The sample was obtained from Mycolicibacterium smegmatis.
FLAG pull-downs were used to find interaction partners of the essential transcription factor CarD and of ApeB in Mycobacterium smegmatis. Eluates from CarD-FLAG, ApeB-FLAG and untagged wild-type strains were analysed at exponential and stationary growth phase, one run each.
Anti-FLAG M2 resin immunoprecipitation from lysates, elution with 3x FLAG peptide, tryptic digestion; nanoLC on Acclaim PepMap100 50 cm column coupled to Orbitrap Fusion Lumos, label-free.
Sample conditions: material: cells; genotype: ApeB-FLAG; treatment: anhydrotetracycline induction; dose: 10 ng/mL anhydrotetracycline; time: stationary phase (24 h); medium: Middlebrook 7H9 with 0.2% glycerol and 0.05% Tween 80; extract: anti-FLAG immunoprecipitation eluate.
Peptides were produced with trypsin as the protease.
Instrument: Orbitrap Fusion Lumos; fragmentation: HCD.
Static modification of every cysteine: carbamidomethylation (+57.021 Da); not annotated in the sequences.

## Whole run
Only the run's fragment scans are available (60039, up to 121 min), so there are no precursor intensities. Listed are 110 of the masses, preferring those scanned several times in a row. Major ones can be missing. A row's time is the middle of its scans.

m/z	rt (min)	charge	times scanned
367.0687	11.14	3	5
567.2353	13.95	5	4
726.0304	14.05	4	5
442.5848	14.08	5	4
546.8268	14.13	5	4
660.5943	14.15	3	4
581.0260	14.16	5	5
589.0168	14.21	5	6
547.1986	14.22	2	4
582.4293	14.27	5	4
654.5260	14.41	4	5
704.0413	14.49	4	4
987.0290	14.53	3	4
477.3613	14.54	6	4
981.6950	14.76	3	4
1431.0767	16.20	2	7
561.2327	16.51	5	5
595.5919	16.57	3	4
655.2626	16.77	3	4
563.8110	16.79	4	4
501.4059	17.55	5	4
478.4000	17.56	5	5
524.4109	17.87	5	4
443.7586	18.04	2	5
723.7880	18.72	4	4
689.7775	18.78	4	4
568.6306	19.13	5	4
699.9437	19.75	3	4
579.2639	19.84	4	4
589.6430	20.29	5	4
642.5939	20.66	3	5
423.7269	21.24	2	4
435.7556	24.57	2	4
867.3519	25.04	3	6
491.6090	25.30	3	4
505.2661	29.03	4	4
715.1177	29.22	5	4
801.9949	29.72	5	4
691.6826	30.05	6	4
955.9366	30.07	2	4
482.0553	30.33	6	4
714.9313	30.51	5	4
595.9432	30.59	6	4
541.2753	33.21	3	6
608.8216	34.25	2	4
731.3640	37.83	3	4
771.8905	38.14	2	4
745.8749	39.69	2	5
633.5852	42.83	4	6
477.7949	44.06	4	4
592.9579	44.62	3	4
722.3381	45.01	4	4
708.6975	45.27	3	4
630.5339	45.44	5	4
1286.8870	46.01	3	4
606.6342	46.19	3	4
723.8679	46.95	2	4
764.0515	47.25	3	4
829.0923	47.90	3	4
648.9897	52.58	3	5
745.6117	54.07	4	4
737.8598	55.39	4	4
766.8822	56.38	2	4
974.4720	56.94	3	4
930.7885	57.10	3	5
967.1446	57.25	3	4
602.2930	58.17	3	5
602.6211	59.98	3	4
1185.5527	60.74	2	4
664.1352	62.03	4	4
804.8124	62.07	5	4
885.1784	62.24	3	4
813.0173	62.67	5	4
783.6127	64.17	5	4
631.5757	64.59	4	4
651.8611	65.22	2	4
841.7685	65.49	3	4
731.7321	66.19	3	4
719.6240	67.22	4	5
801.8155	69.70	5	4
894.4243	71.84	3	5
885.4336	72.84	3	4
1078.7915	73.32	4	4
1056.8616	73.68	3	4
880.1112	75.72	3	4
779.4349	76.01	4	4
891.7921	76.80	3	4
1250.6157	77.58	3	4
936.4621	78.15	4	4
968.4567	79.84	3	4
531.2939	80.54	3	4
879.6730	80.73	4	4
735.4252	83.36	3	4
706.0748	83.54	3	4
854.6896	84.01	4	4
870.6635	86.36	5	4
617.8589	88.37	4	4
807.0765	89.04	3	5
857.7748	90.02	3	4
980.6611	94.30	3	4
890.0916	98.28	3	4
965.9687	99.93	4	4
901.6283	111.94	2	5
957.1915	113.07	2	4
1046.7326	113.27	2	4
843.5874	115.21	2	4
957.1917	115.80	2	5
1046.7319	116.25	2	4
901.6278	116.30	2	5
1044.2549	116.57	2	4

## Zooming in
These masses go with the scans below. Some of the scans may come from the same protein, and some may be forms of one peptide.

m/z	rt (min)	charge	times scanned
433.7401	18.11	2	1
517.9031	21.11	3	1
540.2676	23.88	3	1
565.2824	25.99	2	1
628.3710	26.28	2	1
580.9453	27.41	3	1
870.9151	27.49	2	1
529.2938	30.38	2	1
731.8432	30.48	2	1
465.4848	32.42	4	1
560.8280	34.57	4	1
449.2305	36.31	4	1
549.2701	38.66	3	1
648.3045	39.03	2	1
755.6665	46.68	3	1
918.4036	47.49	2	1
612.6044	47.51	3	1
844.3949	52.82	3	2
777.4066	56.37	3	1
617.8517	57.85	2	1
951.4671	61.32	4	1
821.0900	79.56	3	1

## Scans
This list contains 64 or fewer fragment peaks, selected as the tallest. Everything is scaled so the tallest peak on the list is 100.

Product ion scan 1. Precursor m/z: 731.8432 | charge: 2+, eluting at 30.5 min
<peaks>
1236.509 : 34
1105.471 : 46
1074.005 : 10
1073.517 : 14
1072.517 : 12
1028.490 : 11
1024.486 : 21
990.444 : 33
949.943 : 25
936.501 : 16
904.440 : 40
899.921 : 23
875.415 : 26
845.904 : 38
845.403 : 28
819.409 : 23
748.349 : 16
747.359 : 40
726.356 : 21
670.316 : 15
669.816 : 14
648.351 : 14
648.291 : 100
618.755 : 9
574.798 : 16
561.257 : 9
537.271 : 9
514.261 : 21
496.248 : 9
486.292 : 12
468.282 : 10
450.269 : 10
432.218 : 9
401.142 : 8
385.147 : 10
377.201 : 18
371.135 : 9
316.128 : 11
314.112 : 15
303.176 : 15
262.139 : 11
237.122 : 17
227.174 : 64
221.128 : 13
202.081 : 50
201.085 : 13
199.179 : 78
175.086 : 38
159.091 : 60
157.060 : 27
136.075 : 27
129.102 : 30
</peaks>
Best hit: LLMDDQVSEEQR, firm
Protein: Glucose-methanol-choline oxidoreductase:FAD dependentoxidoreductase:GMC oxidoreductase (MSMEI_3295, I7FM11)
Fragment annotation:
| m/z | ion |
|---|---|
| 303.176 | y2 |
| 432.218 | y3 |
| 561.257 | y4 |
| 648.291 | y5 |
| 747.359 | y6 |
| 875.415 | y7 |
| 990.444 | y8 |
| 1105.471 | y9 |
| 1236.509 | y10 |
| 618.755 | y10^2+ |
| 227.174 | b2 |
| 199.179 | a2 |

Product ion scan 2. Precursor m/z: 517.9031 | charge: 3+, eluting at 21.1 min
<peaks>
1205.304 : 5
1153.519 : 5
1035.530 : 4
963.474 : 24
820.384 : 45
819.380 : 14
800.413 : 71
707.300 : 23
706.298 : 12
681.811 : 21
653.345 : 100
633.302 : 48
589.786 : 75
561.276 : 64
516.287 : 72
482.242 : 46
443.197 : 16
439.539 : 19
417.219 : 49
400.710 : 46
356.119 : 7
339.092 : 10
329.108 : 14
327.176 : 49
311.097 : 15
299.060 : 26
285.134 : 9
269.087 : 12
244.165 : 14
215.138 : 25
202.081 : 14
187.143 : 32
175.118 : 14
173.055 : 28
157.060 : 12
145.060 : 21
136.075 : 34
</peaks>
Best hit: GDNSGSAYFHVNQR, firm
Protein: Glucose-methanol-choline oxidoreductase:FAD dependentoxidoreductase:GMC oxidoreductase (MSMEI_3295, I7FM11)
Fragment annotation:
| m/z | ion |
|---|---|
| 175.118 | y1 |
| 417.219 | y3 |
| 516.287 | y4 |
| 653.345 | y5 |
| 327.176 | y5^2+ |
| 800.413 | y6 |
| 400.710 | y6^2+ |
| 963.474 | y7 |
| 482.242 | y7^2+ |
| 561.276 | y9^2+ |
| 589.786 | y10^2+ |
| 633.302 | y11^2+ |
| 173.055 | b2 |
| 681.811 | y12-NH3^2+ |
| 269.087 | b3-H2O |
| 356.119 | b4-H2O |
| 145.060 | a2 |
| 202.081 | internal-NS |
| 285.134 | internal-FH |
| 136.075 | immonium Y |

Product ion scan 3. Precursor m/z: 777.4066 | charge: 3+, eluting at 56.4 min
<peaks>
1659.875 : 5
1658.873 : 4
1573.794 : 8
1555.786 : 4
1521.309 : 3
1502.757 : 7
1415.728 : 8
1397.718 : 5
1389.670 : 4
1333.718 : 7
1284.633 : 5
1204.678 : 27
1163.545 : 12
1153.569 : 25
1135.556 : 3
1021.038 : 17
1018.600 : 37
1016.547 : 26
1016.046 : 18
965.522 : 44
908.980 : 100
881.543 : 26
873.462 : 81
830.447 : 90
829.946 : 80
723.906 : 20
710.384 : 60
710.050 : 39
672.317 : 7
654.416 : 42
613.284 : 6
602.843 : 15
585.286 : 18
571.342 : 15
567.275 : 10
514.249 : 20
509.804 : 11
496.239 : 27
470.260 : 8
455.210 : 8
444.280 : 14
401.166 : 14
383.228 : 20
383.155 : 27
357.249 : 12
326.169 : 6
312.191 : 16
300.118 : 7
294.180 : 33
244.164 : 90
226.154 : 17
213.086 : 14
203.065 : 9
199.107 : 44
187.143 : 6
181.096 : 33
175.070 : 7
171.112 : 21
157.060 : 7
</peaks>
Best hit: SDPTLASPDLEWHVQPLSLPK, firm
Protein: Glucose-methanol-choline oxidoreductase:FAD dependentoxidoreductase:GMC oxidoreductase (MSMEI_3295, I7FM11)
Fragment annotation:
| m/z | ion |
|---|---|
| 244.164 | y2 |
| 357.249 | y3 |
| 444.280 | y4 |
| 654.416 | y6 |
| 881.543 | y8 |
| 1018.600 | y9 |
| 509.804 | y9^2+ |
| 1204.678 | y10 |
| 602.843 | y10^2+ |
| 1333.718 | y11 |
| 723.906 | y12^2+ |
| 1658.873 | y14 |
| 829.946 | y14^2+ |
| 873.462 | y15^2+ |
| 908.980 | y16^2+ |
| 965.522 | y17^2+ |
| 1016.046 | y18^2+ |
| 710.050 | y19^3+ |
| 203.065 | b2 |
| 300.118 | b3 |
| 401.166 | b4 |
| 514.249 | b5 |
| 585.286 | b6 |
| 672.317 | b7 |
| 226.154 | y2-H2O |
| 383.228 | y7-NH3^2+ |
| 383.155 | b4-H2O |
| 496.239 | b5-H2O |
| 567.275 | b6-H2O |
| 175.070 | a2 |
| 171.112 | internal-PT-CO |
| 181.096 | internal-PT-H2O |
| 199.107 | internal-PT |
| 213.086 | internal-DP |
| 294.180 | internal-PTL-H2O |
| 312.191 | internal-PTL |
| 326.169 | internal-PDL |
| 455.210 | internal-PDLE |
| 470.260 | internal-PTLAS |
| 710.384 | y19^3+ M+1 |
| 830.447 | y14^2+ M+1 |
| 1016.547 | y18^2+ M+1 |
| 1659.875 | y14 M+1 |

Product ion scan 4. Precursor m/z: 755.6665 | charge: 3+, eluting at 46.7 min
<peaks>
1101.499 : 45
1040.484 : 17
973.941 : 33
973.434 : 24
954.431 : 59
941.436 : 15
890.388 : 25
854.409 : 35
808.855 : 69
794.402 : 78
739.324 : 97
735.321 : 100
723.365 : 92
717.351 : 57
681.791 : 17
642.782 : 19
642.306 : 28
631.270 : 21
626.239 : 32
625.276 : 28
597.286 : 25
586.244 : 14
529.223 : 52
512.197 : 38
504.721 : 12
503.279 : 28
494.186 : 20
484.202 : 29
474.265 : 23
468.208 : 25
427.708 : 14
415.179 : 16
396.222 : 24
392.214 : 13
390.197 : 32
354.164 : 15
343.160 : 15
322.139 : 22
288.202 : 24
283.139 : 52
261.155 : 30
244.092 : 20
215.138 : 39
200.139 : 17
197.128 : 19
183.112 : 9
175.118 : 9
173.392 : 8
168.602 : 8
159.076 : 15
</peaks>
Best hit: ELENYFGGADEWHGADGEIR, firm
Protein: Glucose-methanol-choline oxidoreductase:FAD dependentoxidoreductase:GMC oxidoreductase (MSMEI_3295, I7FM11)
Fragment annotation:
| m/z | ion |
|---|---|
| 175.118 | y1 |
| 288.202 | y2 |
| 474.265 | y4 |
| 717.351 | y7 |
| 854.409 | y8 |
| 427.708 | y8^2+ |
| 1040.484 | y9 |
| 642.782 | y11^2+ |
| 735.321 | y14^2+ |
| 808.855 | y15^2+ |
| 890.388 | y16^2+ |
| 354.164 | b3-H2O |
| 468.208 | b4-H2O |
| 631.270 | b5-H2O |
| 215.138 | a2 |
| 244.092 | internal-GAD |
| 415.179 | internal-DGEI |
Probably co-isolated: SAYPGQITSNM(ox)FCAGYLEGGK, charge 3, m/z 756.34; its peaks: b2 159.076, y3 261.155, b3 322.139, y4 390.197, y5 503.279, y7 723.365, y8 794.402, y9 954.431, y10 1101.499

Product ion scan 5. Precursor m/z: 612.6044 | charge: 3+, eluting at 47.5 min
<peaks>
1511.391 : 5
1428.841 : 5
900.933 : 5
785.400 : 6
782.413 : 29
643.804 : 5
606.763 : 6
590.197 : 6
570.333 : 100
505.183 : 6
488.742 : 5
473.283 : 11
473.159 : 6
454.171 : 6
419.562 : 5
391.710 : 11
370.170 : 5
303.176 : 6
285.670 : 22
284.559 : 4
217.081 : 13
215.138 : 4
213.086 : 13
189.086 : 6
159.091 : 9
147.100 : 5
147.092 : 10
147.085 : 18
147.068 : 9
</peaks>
Best hit: TDWCFNTEPDPGLAGR, good
Protein: Glucose-methanol-choline oxidoreductase:FAD dependentoxidoreductase:GMC oxidoreductase (MSMEI_3295, I7FM11)
Fragment annotation:
| m/z | ion |
|---|---|
| 303.176 | y3 |
| 473.283 | y5 |
| 570.333 | y6 |
| 285.670 | y6^2+ |
| 782.413 | y8 |
| 391.710 | y8^2+ |
| 217.081 | b2 |
| 189.086 | a2 |
| 213.086 | internal-PD |
| 159.091 | immonium W |

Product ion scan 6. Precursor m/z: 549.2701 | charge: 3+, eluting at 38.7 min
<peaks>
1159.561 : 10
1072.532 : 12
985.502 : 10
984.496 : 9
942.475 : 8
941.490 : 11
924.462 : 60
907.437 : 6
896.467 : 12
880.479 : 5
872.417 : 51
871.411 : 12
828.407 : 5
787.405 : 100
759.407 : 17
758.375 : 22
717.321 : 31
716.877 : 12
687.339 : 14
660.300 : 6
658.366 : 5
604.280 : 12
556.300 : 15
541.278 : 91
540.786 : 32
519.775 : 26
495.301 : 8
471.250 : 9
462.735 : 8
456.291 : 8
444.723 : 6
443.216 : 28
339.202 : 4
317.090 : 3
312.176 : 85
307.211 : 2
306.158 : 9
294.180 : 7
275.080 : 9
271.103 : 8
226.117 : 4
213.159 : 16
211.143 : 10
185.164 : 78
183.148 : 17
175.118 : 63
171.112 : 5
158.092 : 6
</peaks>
Best hit: VIGGCSSINAMIHMR, firm
Protein: Glucose-methanol-choline oxidoreductase:FAD dependentoxidoreductase:GMC oxidoreductase (MSMEI_3295, I7FM11)
Fragment annotation:
| m/z | ion |
|---|---|
| 175.118 | y1 |
| 306.158 | y2 |
| 443.216 | y3 |
| 556.300 | y4 |
| 687.339 | y5 |
| 758.375 | y6 |
| 872.417 | y7 |
| 985.502 | y8 |
| 1072.532 | y9 |
| 1159.561 | y10 |
| 660.300 | y11^2+ |
| 717.321 | y13^2+ |
| 213.159 | b2 |
| 158.092 | y1-NH3 |
| 185.164 | a2 |
| 275.080 | internal-GGC |

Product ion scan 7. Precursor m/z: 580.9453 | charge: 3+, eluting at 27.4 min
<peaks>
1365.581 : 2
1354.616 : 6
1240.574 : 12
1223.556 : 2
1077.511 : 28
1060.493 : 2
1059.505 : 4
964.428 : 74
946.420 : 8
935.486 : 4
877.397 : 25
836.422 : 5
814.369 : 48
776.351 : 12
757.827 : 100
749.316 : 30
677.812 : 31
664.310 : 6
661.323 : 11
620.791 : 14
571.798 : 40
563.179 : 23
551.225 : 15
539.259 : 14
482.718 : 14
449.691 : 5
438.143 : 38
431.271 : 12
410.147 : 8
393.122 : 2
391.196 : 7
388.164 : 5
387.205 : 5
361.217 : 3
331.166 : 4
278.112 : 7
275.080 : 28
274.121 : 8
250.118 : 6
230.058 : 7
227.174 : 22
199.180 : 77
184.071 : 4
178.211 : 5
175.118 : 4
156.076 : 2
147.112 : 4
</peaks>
Best hit: ILCNYLSTDDDRQK, firm
Protein: Glucose-methanol-choline oxidoreductase:FAD dependentoxidoreductase:GMC oxidoreductase (MSMEI_3295, I7FM11)
Fragment annotation:
| m/z | ion |
|---|---|
| 147.112 | y1 |
| 431.271 | y3 |
| 661.323 | y5 |
| 331.166 | y5^2+ |
| 776.351 | y6 |
| 877.397 | y7 |
| 964.428 | y8 |
| 482.718 | y8^2+ |
| 1077.511 | y9 |
| 539.259 | y9^2+ |
| 1240.574 | y10 |
| 620.791 | y10^2+ |
| 1354.616 | y11 |
| 677.812 | y11^2+ |
| 757.827 | y12^2+ |
| 814.369 | y13^2+ |
| 227.174 | b2 |
| 387.205 | b3 |
| 664.310 | b5 |
| 946.420 | y8-H2O |
| 1059.505 | y9-H2O |
| 1060.493 | y9-NH3 |
| 1223.556 | y10-NH3 |
| 749.316 | y12-NH3^2+ |
| 199.180 | a2 |
| 250.118 | internal-NY-CO |
| 274.121 | internal-LC |
| 275.080 | internal-CN |
| 278.112 | internal-NY |
| 388.164 | internal-LCN |
| 391.196 | internal-NYL |
| 438.143 | internal-CNY |
| 551.225 | internal-LCNY |

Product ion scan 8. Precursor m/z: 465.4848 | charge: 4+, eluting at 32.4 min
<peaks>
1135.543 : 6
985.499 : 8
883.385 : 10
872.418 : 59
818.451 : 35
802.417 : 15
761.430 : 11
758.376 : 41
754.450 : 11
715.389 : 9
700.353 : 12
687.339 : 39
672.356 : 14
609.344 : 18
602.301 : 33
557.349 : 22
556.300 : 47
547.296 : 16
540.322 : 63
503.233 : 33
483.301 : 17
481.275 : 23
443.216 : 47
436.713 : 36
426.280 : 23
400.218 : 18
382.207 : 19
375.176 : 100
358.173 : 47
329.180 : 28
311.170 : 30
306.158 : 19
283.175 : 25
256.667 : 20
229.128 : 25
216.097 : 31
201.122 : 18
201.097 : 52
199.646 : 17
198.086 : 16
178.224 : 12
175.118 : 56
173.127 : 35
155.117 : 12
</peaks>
Compared with scan 6, the neutral mass is about 213.12 Da heavier. Recurring here: that scan's y1, y2, y3, y4, y5, y6, y7 and y8. Moved by the same mass: that scan's b2 to 426.280 (b4 here).
Best hit: GRVIGGCSSINAMIHMR, firm
Protein: Glucose-methanol-choline oxidoreductase:FAD dependentoxidoreductase:GMC oxidoreductase (MSMEI_3295, I7FM11)
Fragment annotation:
| m/z | ion |
|---|---|
| 175.118 | y1 |
| 306.158 | y2 |
| 443.216 | y3 |
| 556.300 | y4 |
| 687.339 | y5 |
| 758.376 | y6 |
| 872.418 | y7 |
| 436.713 | y7^2+ |
| 985.499 | y8 |
| 426.280 | b4 |
| 483.301 | b5 |
| 540.322 | b6 |
| 700.353 | b7 |
| 672.356 | a7 |
| 173.127 | internal-SI-CO |
| 201.122 | internal-SI |

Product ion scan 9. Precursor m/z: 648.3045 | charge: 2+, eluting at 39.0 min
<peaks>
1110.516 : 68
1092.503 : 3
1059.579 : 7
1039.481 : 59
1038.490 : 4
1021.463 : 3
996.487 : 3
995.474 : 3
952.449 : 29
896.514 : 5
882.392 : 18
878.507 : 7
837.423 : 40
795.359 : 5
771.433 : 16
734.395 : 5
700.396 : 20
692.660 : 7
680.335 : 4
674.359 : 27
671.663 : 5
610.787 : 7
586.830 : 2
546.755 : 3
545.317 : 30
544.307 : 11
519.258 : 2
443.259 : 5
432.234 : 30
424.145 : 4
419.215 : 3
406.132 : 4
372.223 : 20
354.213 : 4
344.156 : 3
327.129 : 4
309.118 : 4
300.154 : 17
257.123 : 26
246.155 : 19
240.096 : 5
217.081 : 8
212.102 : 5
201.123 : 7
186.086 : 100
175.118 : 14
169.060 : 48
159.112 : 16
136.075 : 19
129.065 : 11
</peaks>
Best hit: GQASDYELWAR, firm
Protein: Glucose-methanol-choline oxidoreductase:FAD dependentoxidoreductase:GMC oxidoreductase (MSMEI_3295, I7FM11)
Fragment annotation:
| m/z | ion |
|---|---|
| 175.118 | y1 |
| 246.155 | y2 |
| 432.234 | y3 |
| 545.317 | y4 |
| 674.359 | y5 |
| 837.423 | y6 |
| 419.215 | y6^2+ |
| 952.449 | y7 |
| 1039.481 | y8 |
| 1110.516 | y9 |
| 186.086 | b2 |
| 257.123 | b3 |
| 344.156 | b4 |
| 1021.463 | y8-H2O |
| 1092.503 | y9-H2O |
| 546.755 | y9-H2O^2+ |
| 610.787 | y10-H2O^2+ |
| 169.060 | b2-NH3 |
| 240.096 | b3-NH3 |
| 327.129 | b4-NH3 |
| 136.075 | immonium Y |
Probably co-isolated: ALDISDYDQVR, charge 2, m/z 647.82; its peaks: b3 300.154, y5 680.335, y6 795.359, y7 882.392, y8 995.474

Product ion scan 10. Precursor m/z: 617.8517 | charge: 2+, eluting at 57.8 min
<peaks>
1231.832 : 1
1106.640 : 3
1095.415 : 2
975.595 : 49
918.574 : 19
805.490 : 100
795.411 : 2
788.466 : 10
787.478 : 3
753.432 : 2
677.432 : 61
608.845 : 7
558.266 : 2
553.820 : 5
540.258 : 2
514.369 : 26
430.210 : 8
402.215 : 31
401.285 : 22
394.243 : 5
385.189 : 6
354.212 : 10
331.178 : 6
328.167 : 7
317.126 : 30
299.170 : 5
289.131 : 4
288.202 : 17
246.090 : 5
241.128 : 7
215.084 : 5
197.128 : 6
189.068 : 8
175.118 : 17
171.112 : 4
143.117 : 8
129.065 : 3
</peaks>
Best hit: AGMGIQYLLLR, firm
Protein: Glucose-methanol-choline oxidoreductase:FAD dependentoxidoreductase:GMC oxidoreductase (MSMEI_3295, I7FM11)
Fragment annotation:
| m/z | ion |
|---|---|
| 175.118 | y1 |
| 288.202 | y2 |
| 401.285 | y3 |
| 514.369 | y4 |
| 677.432 | y5 |
| 805.490 | y6 |
| 918.574 | y7 |
| 975.595 | y8 |
| 1106.640 | y9 |
| 553.820 | y9^2+ |
| 129.065 | b2 |
| 317.126 | b4 |
| 430.210 | b5 |
| 558.266 | b6 |
| 788.466 | y6-NH3 |
| 540.258 | b6-H2O |
| 289.131 | a4 |
| 402.215 | a5 |
| 608.845 | p-H2O^2+ |
| 143.117 | internal-GI-CO |
| 171.112 | internal-GI |
| 189.068 | internal-GM |
| 246.090 | internal-GMG |
| 299.170 | internal-GIQ |

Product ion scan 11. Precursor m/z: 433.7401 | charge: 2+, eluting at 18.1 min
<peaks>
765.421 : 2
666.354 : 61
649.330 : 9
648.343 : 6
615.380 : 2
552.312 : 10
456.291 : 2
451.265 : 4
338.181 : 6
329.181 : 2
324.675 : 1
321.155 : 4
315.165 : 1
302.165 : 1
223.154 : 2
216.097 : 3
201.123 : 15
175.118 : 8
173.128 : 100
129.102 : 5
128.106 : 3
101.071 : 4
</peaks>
Best hit: TVNTLYR, firm
Protein: Glucose-methanol-choline oxidoreductase:FAD dependentoxidoreductase:GMC oxidoreductase (MSMEI_3295, I7FM11)
Fragment annotation:
| m/z | ion |
|---|---|
| 175.118 | y1 |
| 338.181 | y2 |
| 451.265 | y3 |
| 552.312 | y4 |
| 666.354 | y5 |
| 765.421 | y6 |
| 201.123 | b2 |
| 315.165 | b3 |
| 321.155 | y2-NH3 |
| 648.343 | y5-H2O |
| 649.330 | y5-NH3 |
| 324.675 | y5-H2O^2+ |
| 173.128 | a2 |
| 216.097 | internal-NT |
| 329.181 | internal-NTL |

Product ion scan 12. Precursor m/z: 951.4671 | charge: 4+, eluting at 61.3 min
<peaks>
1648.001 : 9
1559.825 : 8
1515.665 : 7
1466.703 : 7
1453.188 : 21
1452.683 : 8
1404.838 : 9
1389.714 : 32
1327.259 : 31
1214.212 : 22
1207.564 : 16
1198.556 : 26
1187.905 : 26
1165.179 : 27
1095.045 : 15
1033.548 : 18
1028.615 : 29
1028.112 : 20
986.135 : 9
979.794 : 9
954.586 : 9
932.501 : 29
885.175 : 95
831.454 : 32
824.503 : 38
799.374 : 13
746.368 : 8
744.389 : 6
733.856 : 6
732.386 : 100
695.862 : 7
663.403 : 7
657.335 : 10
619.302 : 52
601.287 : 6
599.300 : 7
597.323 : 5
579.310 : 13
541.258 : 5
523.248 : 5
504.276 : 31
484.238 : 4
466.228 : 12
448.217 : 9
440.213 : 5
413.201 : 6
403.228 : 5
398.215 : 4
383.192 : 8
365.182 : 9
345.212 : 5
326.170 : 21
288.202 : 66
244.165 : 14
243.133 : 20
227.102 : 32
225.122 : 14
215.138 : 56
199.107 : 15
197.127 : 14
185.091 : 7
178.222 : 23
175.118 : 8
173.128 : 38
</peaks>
Best hit: ELGTTIFHPVGTCAMGAFDTHGLPTSATTVLDTDLR, good
Protein: Glucose-methanol-choline oxidoreductase:FAD dependentoxidoreductase:GMC oxidoreductase (MSMEI_3295, I7FM11)
Fragment annotation:
| m/z | ion |
|---|---|
| 175.118 | y1 |
| 288.202 | y2 |
| 403.228 | y3 |
| 504.276 | y4 |
| 619.302 | y5 |
| 732.386 | y6 |
| 831.454 | y7 |
| 932.501 | y8 |
| 1033.548 | y9 |
| 1389.714 | y13 |
| 1559.825 | y15 |
| 1452.683 | y28^2+ |
| 243.133 | b2 |
| 1207.564 | b23^2+ |
| 601.287 | y5-H2O |
| 225.122 | b2-H2O |
| 383.192 | b4-H2O |
| 484.238 | b5-H2O |
| 597.323 | b6-H2O |
| 744.389 | b7-H2O |
| 1466.703 | b14-H2O |
| 733.856 | b14-H2O^2+ |
| 799.374 | b15-H2O^2+ |
| 1198.556 | b23-H2O^2+ |
| 215.138 | a2 |
| 197.127 | internal-PV |
| 199.107 | internal-PT |
| 398.215 | internal-IFH |
| 1453.188 | y28^2+ M+1 |

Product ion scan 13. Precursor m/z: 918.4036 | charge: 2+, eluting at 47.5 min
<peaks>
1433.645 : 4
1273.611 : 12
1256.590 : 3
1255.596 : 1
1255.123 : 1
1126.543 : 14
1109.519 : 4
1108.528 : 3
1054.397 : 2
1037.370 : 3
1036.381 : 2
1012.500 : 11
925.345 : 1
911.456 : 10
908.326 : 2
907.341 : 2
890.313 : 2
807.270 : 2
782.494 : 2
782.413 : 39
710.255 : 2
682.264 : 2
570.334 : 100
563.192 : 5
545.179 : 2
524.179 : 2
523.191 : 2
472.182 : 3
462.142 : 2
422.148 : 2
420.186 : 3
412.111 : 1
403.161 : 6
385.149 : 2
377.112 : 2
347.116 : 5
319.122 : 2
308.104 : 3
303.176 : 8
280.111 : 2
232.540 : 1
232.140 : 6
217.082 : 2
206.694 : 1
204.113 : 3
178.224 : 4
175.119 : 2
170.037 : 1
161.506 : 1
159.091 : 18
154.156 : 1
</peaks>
The same neutral mass as scan 5, at another charge and at about the same time. Shared peaks include that scan's b2, y3, y6 and y8.
Best hit: TDWCFNTEPDPGLAGR, firm
Protein: Glucose-methanol-choline oxidoreductase:FAD dependentoxidoreductase:GMC oxidoreductase (MSMEI_3295, I7FM11)
Fragment annotation:
| m/z | ion |
|---|---|
| 175.119 | y1 |
| 232.140 | y2 |
| 303.176 | y3 |
| 570.334 | y6 |
| 782.413 | y8 |
| 911.456 | y9 |
| 1012.500 | y10 |
| 1126.543 | y11 |
| 1273.611 | y12 |
| 1433.645 | y13 |
| 217.082 | b2 |
| 403.161 | b3 |
| 563.192 | b4 |
| 710.255 | b5 |
| 925.345 | b7 |
| 1054.397 | b8 |
| 1108.528 | y11-H2O |
| 1109.519 | y11-NH3 |
| 1255.596 | y12-H2O |
| 1256.590 | y12-NH3 |
| 385.149 | b3-H2O |
| 545.179 | b4-H2O |
| 807.270 | b6-NH3 |
| 907.341 | b7-H2O |
| 908.326 | b7-NH3 |
| 1036.381 | b8-H2O |
| 1037.370 | b8-NH3 |
| 682.264 | a5 |
| 280.111 | internal-CF-CO |
| 308.104 | internal-CF |
| 319.122 | internal-WC-CO |
| 347.116 | internal-WC |
| 422.148 | internal-CFN |
| 462.142 | internal-DWC |
| 523.191 | internal-CFNT |
| 159.091 | immonium W |

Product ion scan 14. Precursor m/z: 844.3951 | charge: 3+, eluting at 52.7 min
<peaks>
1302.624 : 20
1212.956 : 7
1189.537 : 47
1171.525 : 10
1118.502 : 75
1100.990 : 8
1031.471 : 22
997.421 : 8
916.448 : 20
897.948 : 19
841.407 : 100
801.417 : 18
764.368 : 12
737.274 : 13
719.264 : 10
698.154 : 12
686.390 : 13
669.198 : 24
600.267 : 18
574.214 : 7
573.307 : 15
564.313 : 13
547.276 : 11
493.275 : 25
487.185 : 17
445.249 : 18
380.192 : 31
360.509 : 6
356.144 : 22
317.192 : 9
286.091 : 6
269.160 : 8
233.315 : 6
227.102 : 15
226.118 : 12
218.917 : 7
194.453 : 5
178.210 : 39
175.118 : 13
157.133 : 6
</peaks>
Best hit: YSPEEMLPGPQLASDDDLQQAAR, firm
Protein: Glucose-methanol-choline oxidoreductase:FAD dependentoxidoreductase:GMC oxidoreductase (MSMEI_3295, I7FM11)
Fragment annotation:
| m/z | ion |
|---|---|
| 175.118 | y1 |
| 317.192 | y3 |
| 445.249 | y4 |
| 573.307 | y5 |
| 686.390 | y6 |
| 801.417 | y7 |
| 916.448 | y8 |
| 1031.471 | y9 |
| 1118.502 | y10 |
| 1189.537 | y11 |
| 1302.624 | y12 |
| 764.368 | y14^2+ |
| 841.407 | y16^2+ |
| 897.948 | y17^2+ |
| 737.274 | b6 |
| 1171.525 | y11-H2O |
| 719.264 | b6-H2O |
| 226.118 | internal-PQ |
| 227.102 | internal-PE |
| 356.144 | internal-PEE |
| 380.192 | internal-PGPQ |
| 487.185 | internal-PEEM |
| 493.275 | internal-PGPQL |
| 564.313 | internal-PGPQLA |
| 600.267 | internal-PEEML |

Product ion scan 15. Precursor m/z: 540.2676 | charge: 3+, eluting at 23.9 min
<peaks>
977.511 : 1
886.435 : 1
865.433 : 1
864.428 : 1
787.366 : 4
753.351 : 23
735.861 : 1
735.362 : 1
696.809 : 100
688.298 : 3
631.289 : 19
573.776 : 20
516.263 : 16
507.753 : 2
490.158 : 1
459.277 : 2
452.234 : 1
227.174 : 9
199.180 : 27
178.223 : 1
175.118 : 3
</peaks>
Compared with scan 1, the neutral mass is about 156.11 Da heavier. Recurring here: scan 1's b2. Shifted by that mass, divided by the ion's charge: scan 1's y2 to 459.277 (y3 here), y10^2+ to 696.809 (y11^2+ here).
Best hit: LLMDDQVSEEQRR, firm
Protein: Glucose-methanol-choline oxidoreductase:FAD dependentoxidoreductase:GMC oxidoreductase (MSMEI_3295, I7FM11)
Fragment annotation:
| m/z | ion |
|---|---|
| 175.118 | y1 |
| 459.277 | y3 |
| 452.234 | y7^2+ |
| 516.263 | y8^2+ |
| 573.776 | y9^2+ |
| 631.289 | y10^2+ |
| 696.809 | y11^2+ |
| 753.351 | y12^2+ |
| 227.174 | b2 |
| 787.366 | y6-NH3 |
| 886.435 | y7-NH3 |
| 507.753 | y8-NH3^2+ |
| 688.298 | y11-NH3^2+ |
| 199.180 | a2 |
| 490.158 | internal-MDDQ |

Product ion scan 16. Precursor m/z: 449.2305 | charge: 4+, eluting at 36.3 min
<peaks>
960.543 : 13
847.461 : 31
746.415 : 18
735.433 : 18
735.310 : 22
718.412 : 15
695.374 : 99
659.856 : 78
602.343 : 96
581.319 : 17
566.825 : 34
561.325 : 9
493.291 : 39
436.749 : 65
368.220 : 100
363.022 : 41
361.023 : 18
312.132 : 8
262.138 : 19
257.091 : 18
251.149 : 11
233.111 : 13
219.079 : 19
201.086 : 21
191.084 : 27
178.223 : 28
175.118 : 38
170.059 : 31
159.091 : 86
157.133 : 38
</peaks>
Best hit: WSMADAFLHPVAHRR, firm
Protein: Glucose-methanol-choline oxidoreductase:FAD dependentoxidoreductase:GMC oxidoreductase (MSMEI_3295, I7FM11)
Fragment annotation:
| m/z | ion |
|---|---|
| 175.118 | y1 |
| 735.433 | y6 |
| 368.220 | y6^2+ |
| 436.749 | y7^2+ |
| 493.291 | y8^2+ |
| 566.825 | y9^2+ |
| 602.343 | y10^2+ |
| 659.856 | y11^2+ |
| 695.374 | y12^2+ |
| 718.412 | y6-NH3 |
| 191.084 | internal-SM-CO |
| 219.079 | internal-SM |
| 251.149 | internal-LH |
| 561.325 | internal-PVAHR |
| 159.091 | immonium W |

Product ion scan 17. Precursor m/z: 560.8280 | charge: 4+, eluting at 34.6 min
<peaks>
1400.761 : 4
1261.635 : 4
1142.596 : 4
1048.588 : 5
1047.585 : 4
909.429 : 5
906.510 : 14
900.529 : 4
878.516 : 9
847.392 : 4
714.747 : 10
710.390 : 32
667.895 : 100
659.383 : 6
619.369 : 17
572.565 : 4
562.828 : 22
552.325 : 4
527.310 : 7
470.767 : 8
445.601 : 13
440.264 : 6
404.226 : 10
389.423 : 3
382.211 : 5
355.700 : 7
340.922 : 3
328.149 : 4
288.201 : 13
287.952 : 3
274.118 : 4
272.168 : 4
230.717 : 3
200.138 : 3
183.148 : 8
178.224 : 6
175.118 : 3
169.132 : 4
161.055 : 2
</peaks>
Best hit: VGARPATGPVPLALAQRPAELR, good
Protein: Aldo/keto reductase (MSMEI_4567, I7GDX5)
Fragment annotation:
| m/z | ion |
|---|---|
| 175.118 | y1 |
| 288.201 | y2 |
| 470.767 | y8^2+ |
| 527.310 | y9^2+ |
| 562.828 | y10^2+ |
| 619.369 | y11^2+ |
| 667.895 | y12^2+ |
| 445.601 | y12^3+ |
| 552.325 | b6 |
| 710.390 | b8 |
| 355.700 | b8^2+ |
| 404.226 | b9^2+ |
| 906.510 | b10 |
| 659.383 | y12-NH3^2+ |
| 200.138 | a3 |
| 878.516 | a10 |

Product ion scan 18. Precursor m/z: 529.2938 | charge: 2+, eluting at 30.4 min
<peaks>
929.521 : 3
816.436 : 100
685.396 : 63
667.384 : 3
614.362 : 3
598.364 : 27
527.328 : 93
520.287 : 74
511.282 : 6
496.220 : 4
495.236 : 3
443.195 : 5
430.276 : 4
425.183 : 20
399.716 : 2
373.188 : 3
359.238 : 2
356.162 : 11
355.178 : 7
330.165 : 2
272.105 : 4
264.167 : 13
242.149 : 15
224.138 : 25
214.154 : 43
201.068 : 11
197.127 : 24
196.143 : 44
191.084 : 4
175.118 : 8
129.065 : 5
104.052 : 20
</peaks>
Best hit: QIMSAPALAR, firm
Protein: Glucose-methanol-choline oxidoreductase:FAD dependentoxidoreductase:GMC oxidoreductase (MSMEI_3295, I7FM11)
Fragment annotation:
| m/z | ion |
|---|---|
| 175.118 | y1 |
| 359.238 | y3 |
| 430.276 | y4 |
| 527.328 | y5 |
| 264.167 | y5^2+ |
| 598.364 | y6 |
| 685.396 | y7 |
| 816.436 | y8 |
| 929.521 | y9 |
| 242.149 | b2 |
| 373.188 | b3 |
| 667.384 | y7-H2O |
| 399.716 | y8-H2O^2+ |
| 224.138 | b2-H2O |
| 355.178 | b3-H2O |
| 356.162 | b3-NH3 |
| 443.195 | b4-NH3 |
| 214.154 | a2 |
| 520.287 | p-H2O^2+ |
| 104.052 | immonium M |

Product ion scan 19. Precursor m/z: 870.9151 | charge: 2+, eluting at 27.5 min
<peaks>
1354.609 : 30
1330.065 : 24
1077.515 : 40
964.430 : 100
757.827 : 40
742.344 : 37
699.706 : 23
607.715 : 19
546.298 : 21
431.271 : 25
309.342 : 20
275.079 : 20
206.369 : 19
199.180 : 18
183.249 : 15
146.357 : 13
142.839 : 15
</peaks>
The same neutral mass as scan 7, in a different charge state and at about the same time. Recurring here: scan 7's y3, y8, y9, y11 and y12^2+.
Best hit: ILCNYLSTDDDRQK, good
Protein: Glucose-methanol-choline oxidoreductase:FAD dependentoxidoreductase:GMC oxidoreductase (MSMEI_3295, I7FM11)
Fragment annotation:
| m/z | ion |
|---|---|
| 431.271 | y3 |
| 546.298 | y4 |
| 964.430 | y8 |
| 1077.515 | y9 |
| 1354.609 | y11 |
| 757.827 | y12^2+ |
| 199.180 | a2 |
| 275.079 | internal-CN |

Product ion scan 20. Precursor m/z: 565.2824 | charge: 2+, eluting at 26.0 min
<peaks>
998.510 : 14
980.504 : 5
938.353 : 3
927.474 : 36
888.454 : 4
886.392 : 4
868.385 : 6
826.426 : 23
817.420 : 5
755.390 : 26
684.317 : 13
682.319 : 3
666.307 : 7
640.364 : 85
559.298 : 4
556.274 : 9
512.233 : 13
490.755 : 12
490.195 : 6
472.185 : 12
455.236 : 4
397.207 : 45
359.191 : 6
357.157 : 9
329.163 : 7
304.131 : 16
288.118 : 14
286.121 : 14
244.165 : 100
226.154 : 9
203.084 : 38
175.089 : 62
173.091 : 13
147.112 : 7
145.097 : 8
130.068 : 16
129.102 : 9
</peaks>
Best hit: MATADPLADPK, firm
Protein: Glucose-methanol-choline oxidoreductase:FAD dependentoxidoreductase:GMC oxidoreductase (MSMEI_3295, I7FM11)
Fragment annotation:
| m/z | ion |
|---|---|
| 147.112 | y1 |
| 244.165 | y2 |
| 359.191 | y3 |
| 640.364 | y6 |
| 755.390 | y7 |
| 826.426 | y8 |
| 927.474 | y9 |
| 998.510 | y10 |
| 203.084 | b2 |
| 304.131 | b3 |
| 490.195 | b5 |
| 886.392 | b9 |
| 129.102 | y1-H2O |
| 226.154 | y2-H2O |
| 455.236 | y9-H2O^2+ |
| 980.504 | y10-H2O |
| 490.755 | y10-H2O^2+ |
| 286.121 | b3-H2O |
| 357.157 | b4-H2O |
| 472.185 | b5-H2O |
| 682.319 | b7-H2O |
| 868.385 | b9-H2O |
| 175.089 | a2 |
| 556.274 | p-H2O^2+ |
| 145.097 | internal-AT-CO |
| 173.091 | internal-AT |
| 288.118 | internal-TAD |
| 397.207 | internal-ADPL |

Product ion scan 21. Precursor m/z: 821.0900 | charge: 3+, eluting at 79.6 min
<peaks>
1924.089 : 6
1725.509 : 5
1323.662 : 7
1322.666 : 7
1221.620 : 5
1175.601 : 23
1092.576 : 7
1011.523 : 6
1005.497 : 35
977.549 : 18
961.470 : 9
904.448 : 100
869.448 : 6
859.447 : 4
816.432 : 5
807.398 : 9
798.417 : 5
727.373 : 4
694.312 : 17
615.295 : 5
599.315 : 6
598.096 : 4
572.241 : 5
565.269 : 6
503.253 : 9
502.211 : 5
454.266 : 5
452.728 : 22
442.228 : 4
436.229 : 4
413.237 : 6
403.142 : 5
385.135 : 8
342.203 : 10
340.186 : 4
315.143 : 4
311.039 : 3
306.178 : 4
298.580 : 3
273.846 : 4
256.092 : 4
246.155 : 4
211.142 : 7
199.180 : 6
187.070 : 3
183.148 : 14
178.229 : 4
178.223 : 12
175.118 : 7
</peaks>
Best hit: ILDAWQAAAAQFGITPIEEFNR, firm
Protein: Glucose-methanol-choline oxidoreductase:FAD dependentoxidoreductase:GMC oxidoreductase (MSMEI_3295, I7FM11)
Fragment annotation:
| m/z | ion |
|---|---|
| 175.118 | y1 |
| 436.229 | y3 |
| 565.269 | y4 |
| 694.312 | y5 |
| 807.398 | y6 |
| 904.448 | y7 |
| 452.728 | y7^2+ |
| 1005.497 | y8 |
| 503.253 | y8^2+ |
| 1175.601 | y10 |
| 1322.666 | y11 |
| 342.203 | b3 |
| 413.237 | b4 |
| 599.315 | b5 |
| 727.373 | b6 |
| 798.417 | b7 |
| 869.448 | b8 |
| 1011.523 | b10 |
| 199.180 | a2 |
| 183.148 | internal-PI-CO |
| 187.070 | internal-DA |
| 211.142 | internal-PI |
| 315.143 | internal-WQ |
| 340.186 | internal-PIE |
| 1323.662 | y11 M+1 |

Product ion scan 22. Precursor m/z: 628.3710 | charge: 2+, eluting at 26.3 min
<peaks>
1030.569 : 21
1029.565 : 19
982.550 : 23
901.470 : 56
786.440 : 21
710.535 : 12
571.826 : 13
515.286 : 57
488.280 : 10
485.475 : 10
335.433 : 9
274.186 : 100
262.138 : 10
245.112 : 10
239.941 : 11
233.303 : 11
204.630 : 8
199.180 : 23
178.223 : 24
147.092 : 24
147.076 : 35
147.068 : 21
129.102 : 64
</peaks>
Best hit: LLKDGQIVDVR, firm
Protein: Glucose-methanol-choline oxidoreductase:FAD dependentoxidoreductase:GMC oxidoreductase (MSMEI_3295, I7FM11)
Fragment annotation:
| m/z | ion |
|---|---|
| 274.186 | y2 |
| 488.280 | y4 |
| 786.440 | y7 |
| 901.470 | y8 |
| 1029.565 | y9 |
| 515.286 | y9^2+ |
| 571.826 | y10^2+ |
| 982.550 | b9 |
| 199.180 | a2 |
| 1030.569 | y9 M+1 |

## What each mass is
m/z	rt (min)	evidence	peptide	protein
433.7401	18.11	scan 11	TVNTLYR	Glucose-methanol-choline oxidoreductase:FAD dependentoxidoreductase:GMC oxidoreductase (I7FM11)
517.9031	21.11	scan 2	GDNSGSAYFHVNQR	Glucose-methanol-choline oxidoreductase:FAD dependentoxidoreductase:GMC oxidoreductase (I7FM11)
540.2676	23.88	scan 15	LLMDDQVSEEQRR	Glucose-methanol-choline oxidoreductase:FAD dependentoxidoreductase:GMC oxidoreductase (I7FM11)
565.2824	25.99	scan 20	MATADPLADPK	Glucose-methanol-choline oxidoreductase:FAD dependentoxidoreductase:GMC oxidoreductase (I7FM11)
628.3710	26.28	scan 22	LLKDGQIVDVR	Glucose-methanol-choline oxidoreductase:FAD dependentoxidoreductase:GMC oxidoreductase (I7FM11)
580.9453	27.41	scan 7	ILCNYLSTDDDRQK	Glucose-methanol-choline oxidoreductase:FAD dependentoxidoreductase:GMC oxidoreductase (I7FM11)
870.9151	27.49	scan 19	ILCNYLSTDDDRQK	Glucose-methanol-choline oxidoreductase:FAD dependentoxidoreductase:GMC oxidoreductase (I7FM11)
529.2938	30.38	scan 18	QIMSAPALAR	Glucose-methanol-choline oxidoreductase:FAD dependentoxidoreductase:GMC oxidoreductase (I7FM11)
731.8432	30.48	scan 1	LLMDDQVSEEQR	Glucose-methanol-choline oxidoreductase:FAD dependentoxidoreductase:GMC oxidoreductase (I7FM11)
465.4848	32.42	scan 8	GRVIGGCSSINAMIHMR	Glucose-methanol-choline oxidoreductase:FAD dependentoxidoreductase:GMC oxidoreductase (I7FM11)
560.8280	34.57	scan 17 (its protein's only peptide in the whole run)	VGARPATGPVPLALAQRPAELR	Aldo/keto reductase (I7GDX5) (rests on one peptide)
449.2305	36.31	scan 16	WSMADAFLHPVAHRR	Glucose-methanol-choline oxidoreductase:FAD dependentoxidoreductase:GMC oxidoreductase (I7FM11)
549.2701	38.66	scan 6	VIGGCSSINAMIHMR	Glucose-methanol-choline oxidoreductase:FAD dependentoxidoreductase:GMC oxidoreductase (I7FM11)
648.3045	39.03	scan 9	GQASDYELWAR	Glucose-methanol-choline oxidoreductase:FAD dependentoxidoreductase:GMC oxidoreductase (I7FM11)
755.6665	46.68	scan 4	ELENYFGGADEWHGADGEIR	Glucose-methanol-choline oxidoreductase:FAD dependentoxidoreductase:GMC oxidoreductase (I7FM11)
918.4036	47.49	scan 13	TDWCFNTEPDPGLAGR	Glucose-methanol-choline oxidoreductase:FAD dependentoxidoreductase:GMC oxidoreductase (I7FM11)
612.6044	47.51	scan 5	TDWCFNTEPDPGLAGR	Glucose-methanol-choline oxidoreductase:FAD dependentoxidoreductase:GMC oxidoreductase (I7FM11)
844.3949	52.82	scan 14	YSPEEMLPGPQLASDDDLQQAAR	Glucose-methanol-choline oxidoreductase:FAD dependentoxidoreductase:GMC oxidoreductase (I7FM11)
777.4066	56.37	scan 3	SDPTLASPDLEWHVQPLSLPK	Glucose-methanol-choline oxidoreductase:FAD dependentoxidoreductase:GMC oxidoreductase (I7FM11)
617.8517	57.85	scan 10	AGMGIQYLLLR	Glucose-methanol-choline oxidoreductase:FAD dependentoxidoreductase:GMC oxidoreductase (I7FM11)
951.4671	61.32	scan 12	ELGTTIFHPVGTCAMGAFDTHGLPTSATTVLDTDLR	Glucose-methanol-choline oxidoreductase:FAD dependentoxidoreductase:GMC oxidoreductase (I7FM11)
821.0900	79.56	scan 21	ILDAWQAAAAQFGITPIEEFNR	Glucose-methanol-choline oxidoreductase:FAD dependentoxidoreductase:GMC oxidoreductase (I7FM11)

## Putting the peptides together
- Scans 1, 2, 3, 4, 5, 6, 7, 8, 9, 10, 11, 12, 13, 14, 15, 16, 18, 19, 20, 21 and 22: 19 peptides of Glucose-methanol-choline oxidoreductase:FAD dependentoxidoreductase:GMC oxidoreductase (MSMEI_3295, I7FM11). These scans cover residues 59-74, 81-108, 132-151, 161-196, 201-215, 228-240, 255-265, 329-335, 341-351, 368-388, 416-440 and 450-518 of its 558 residues.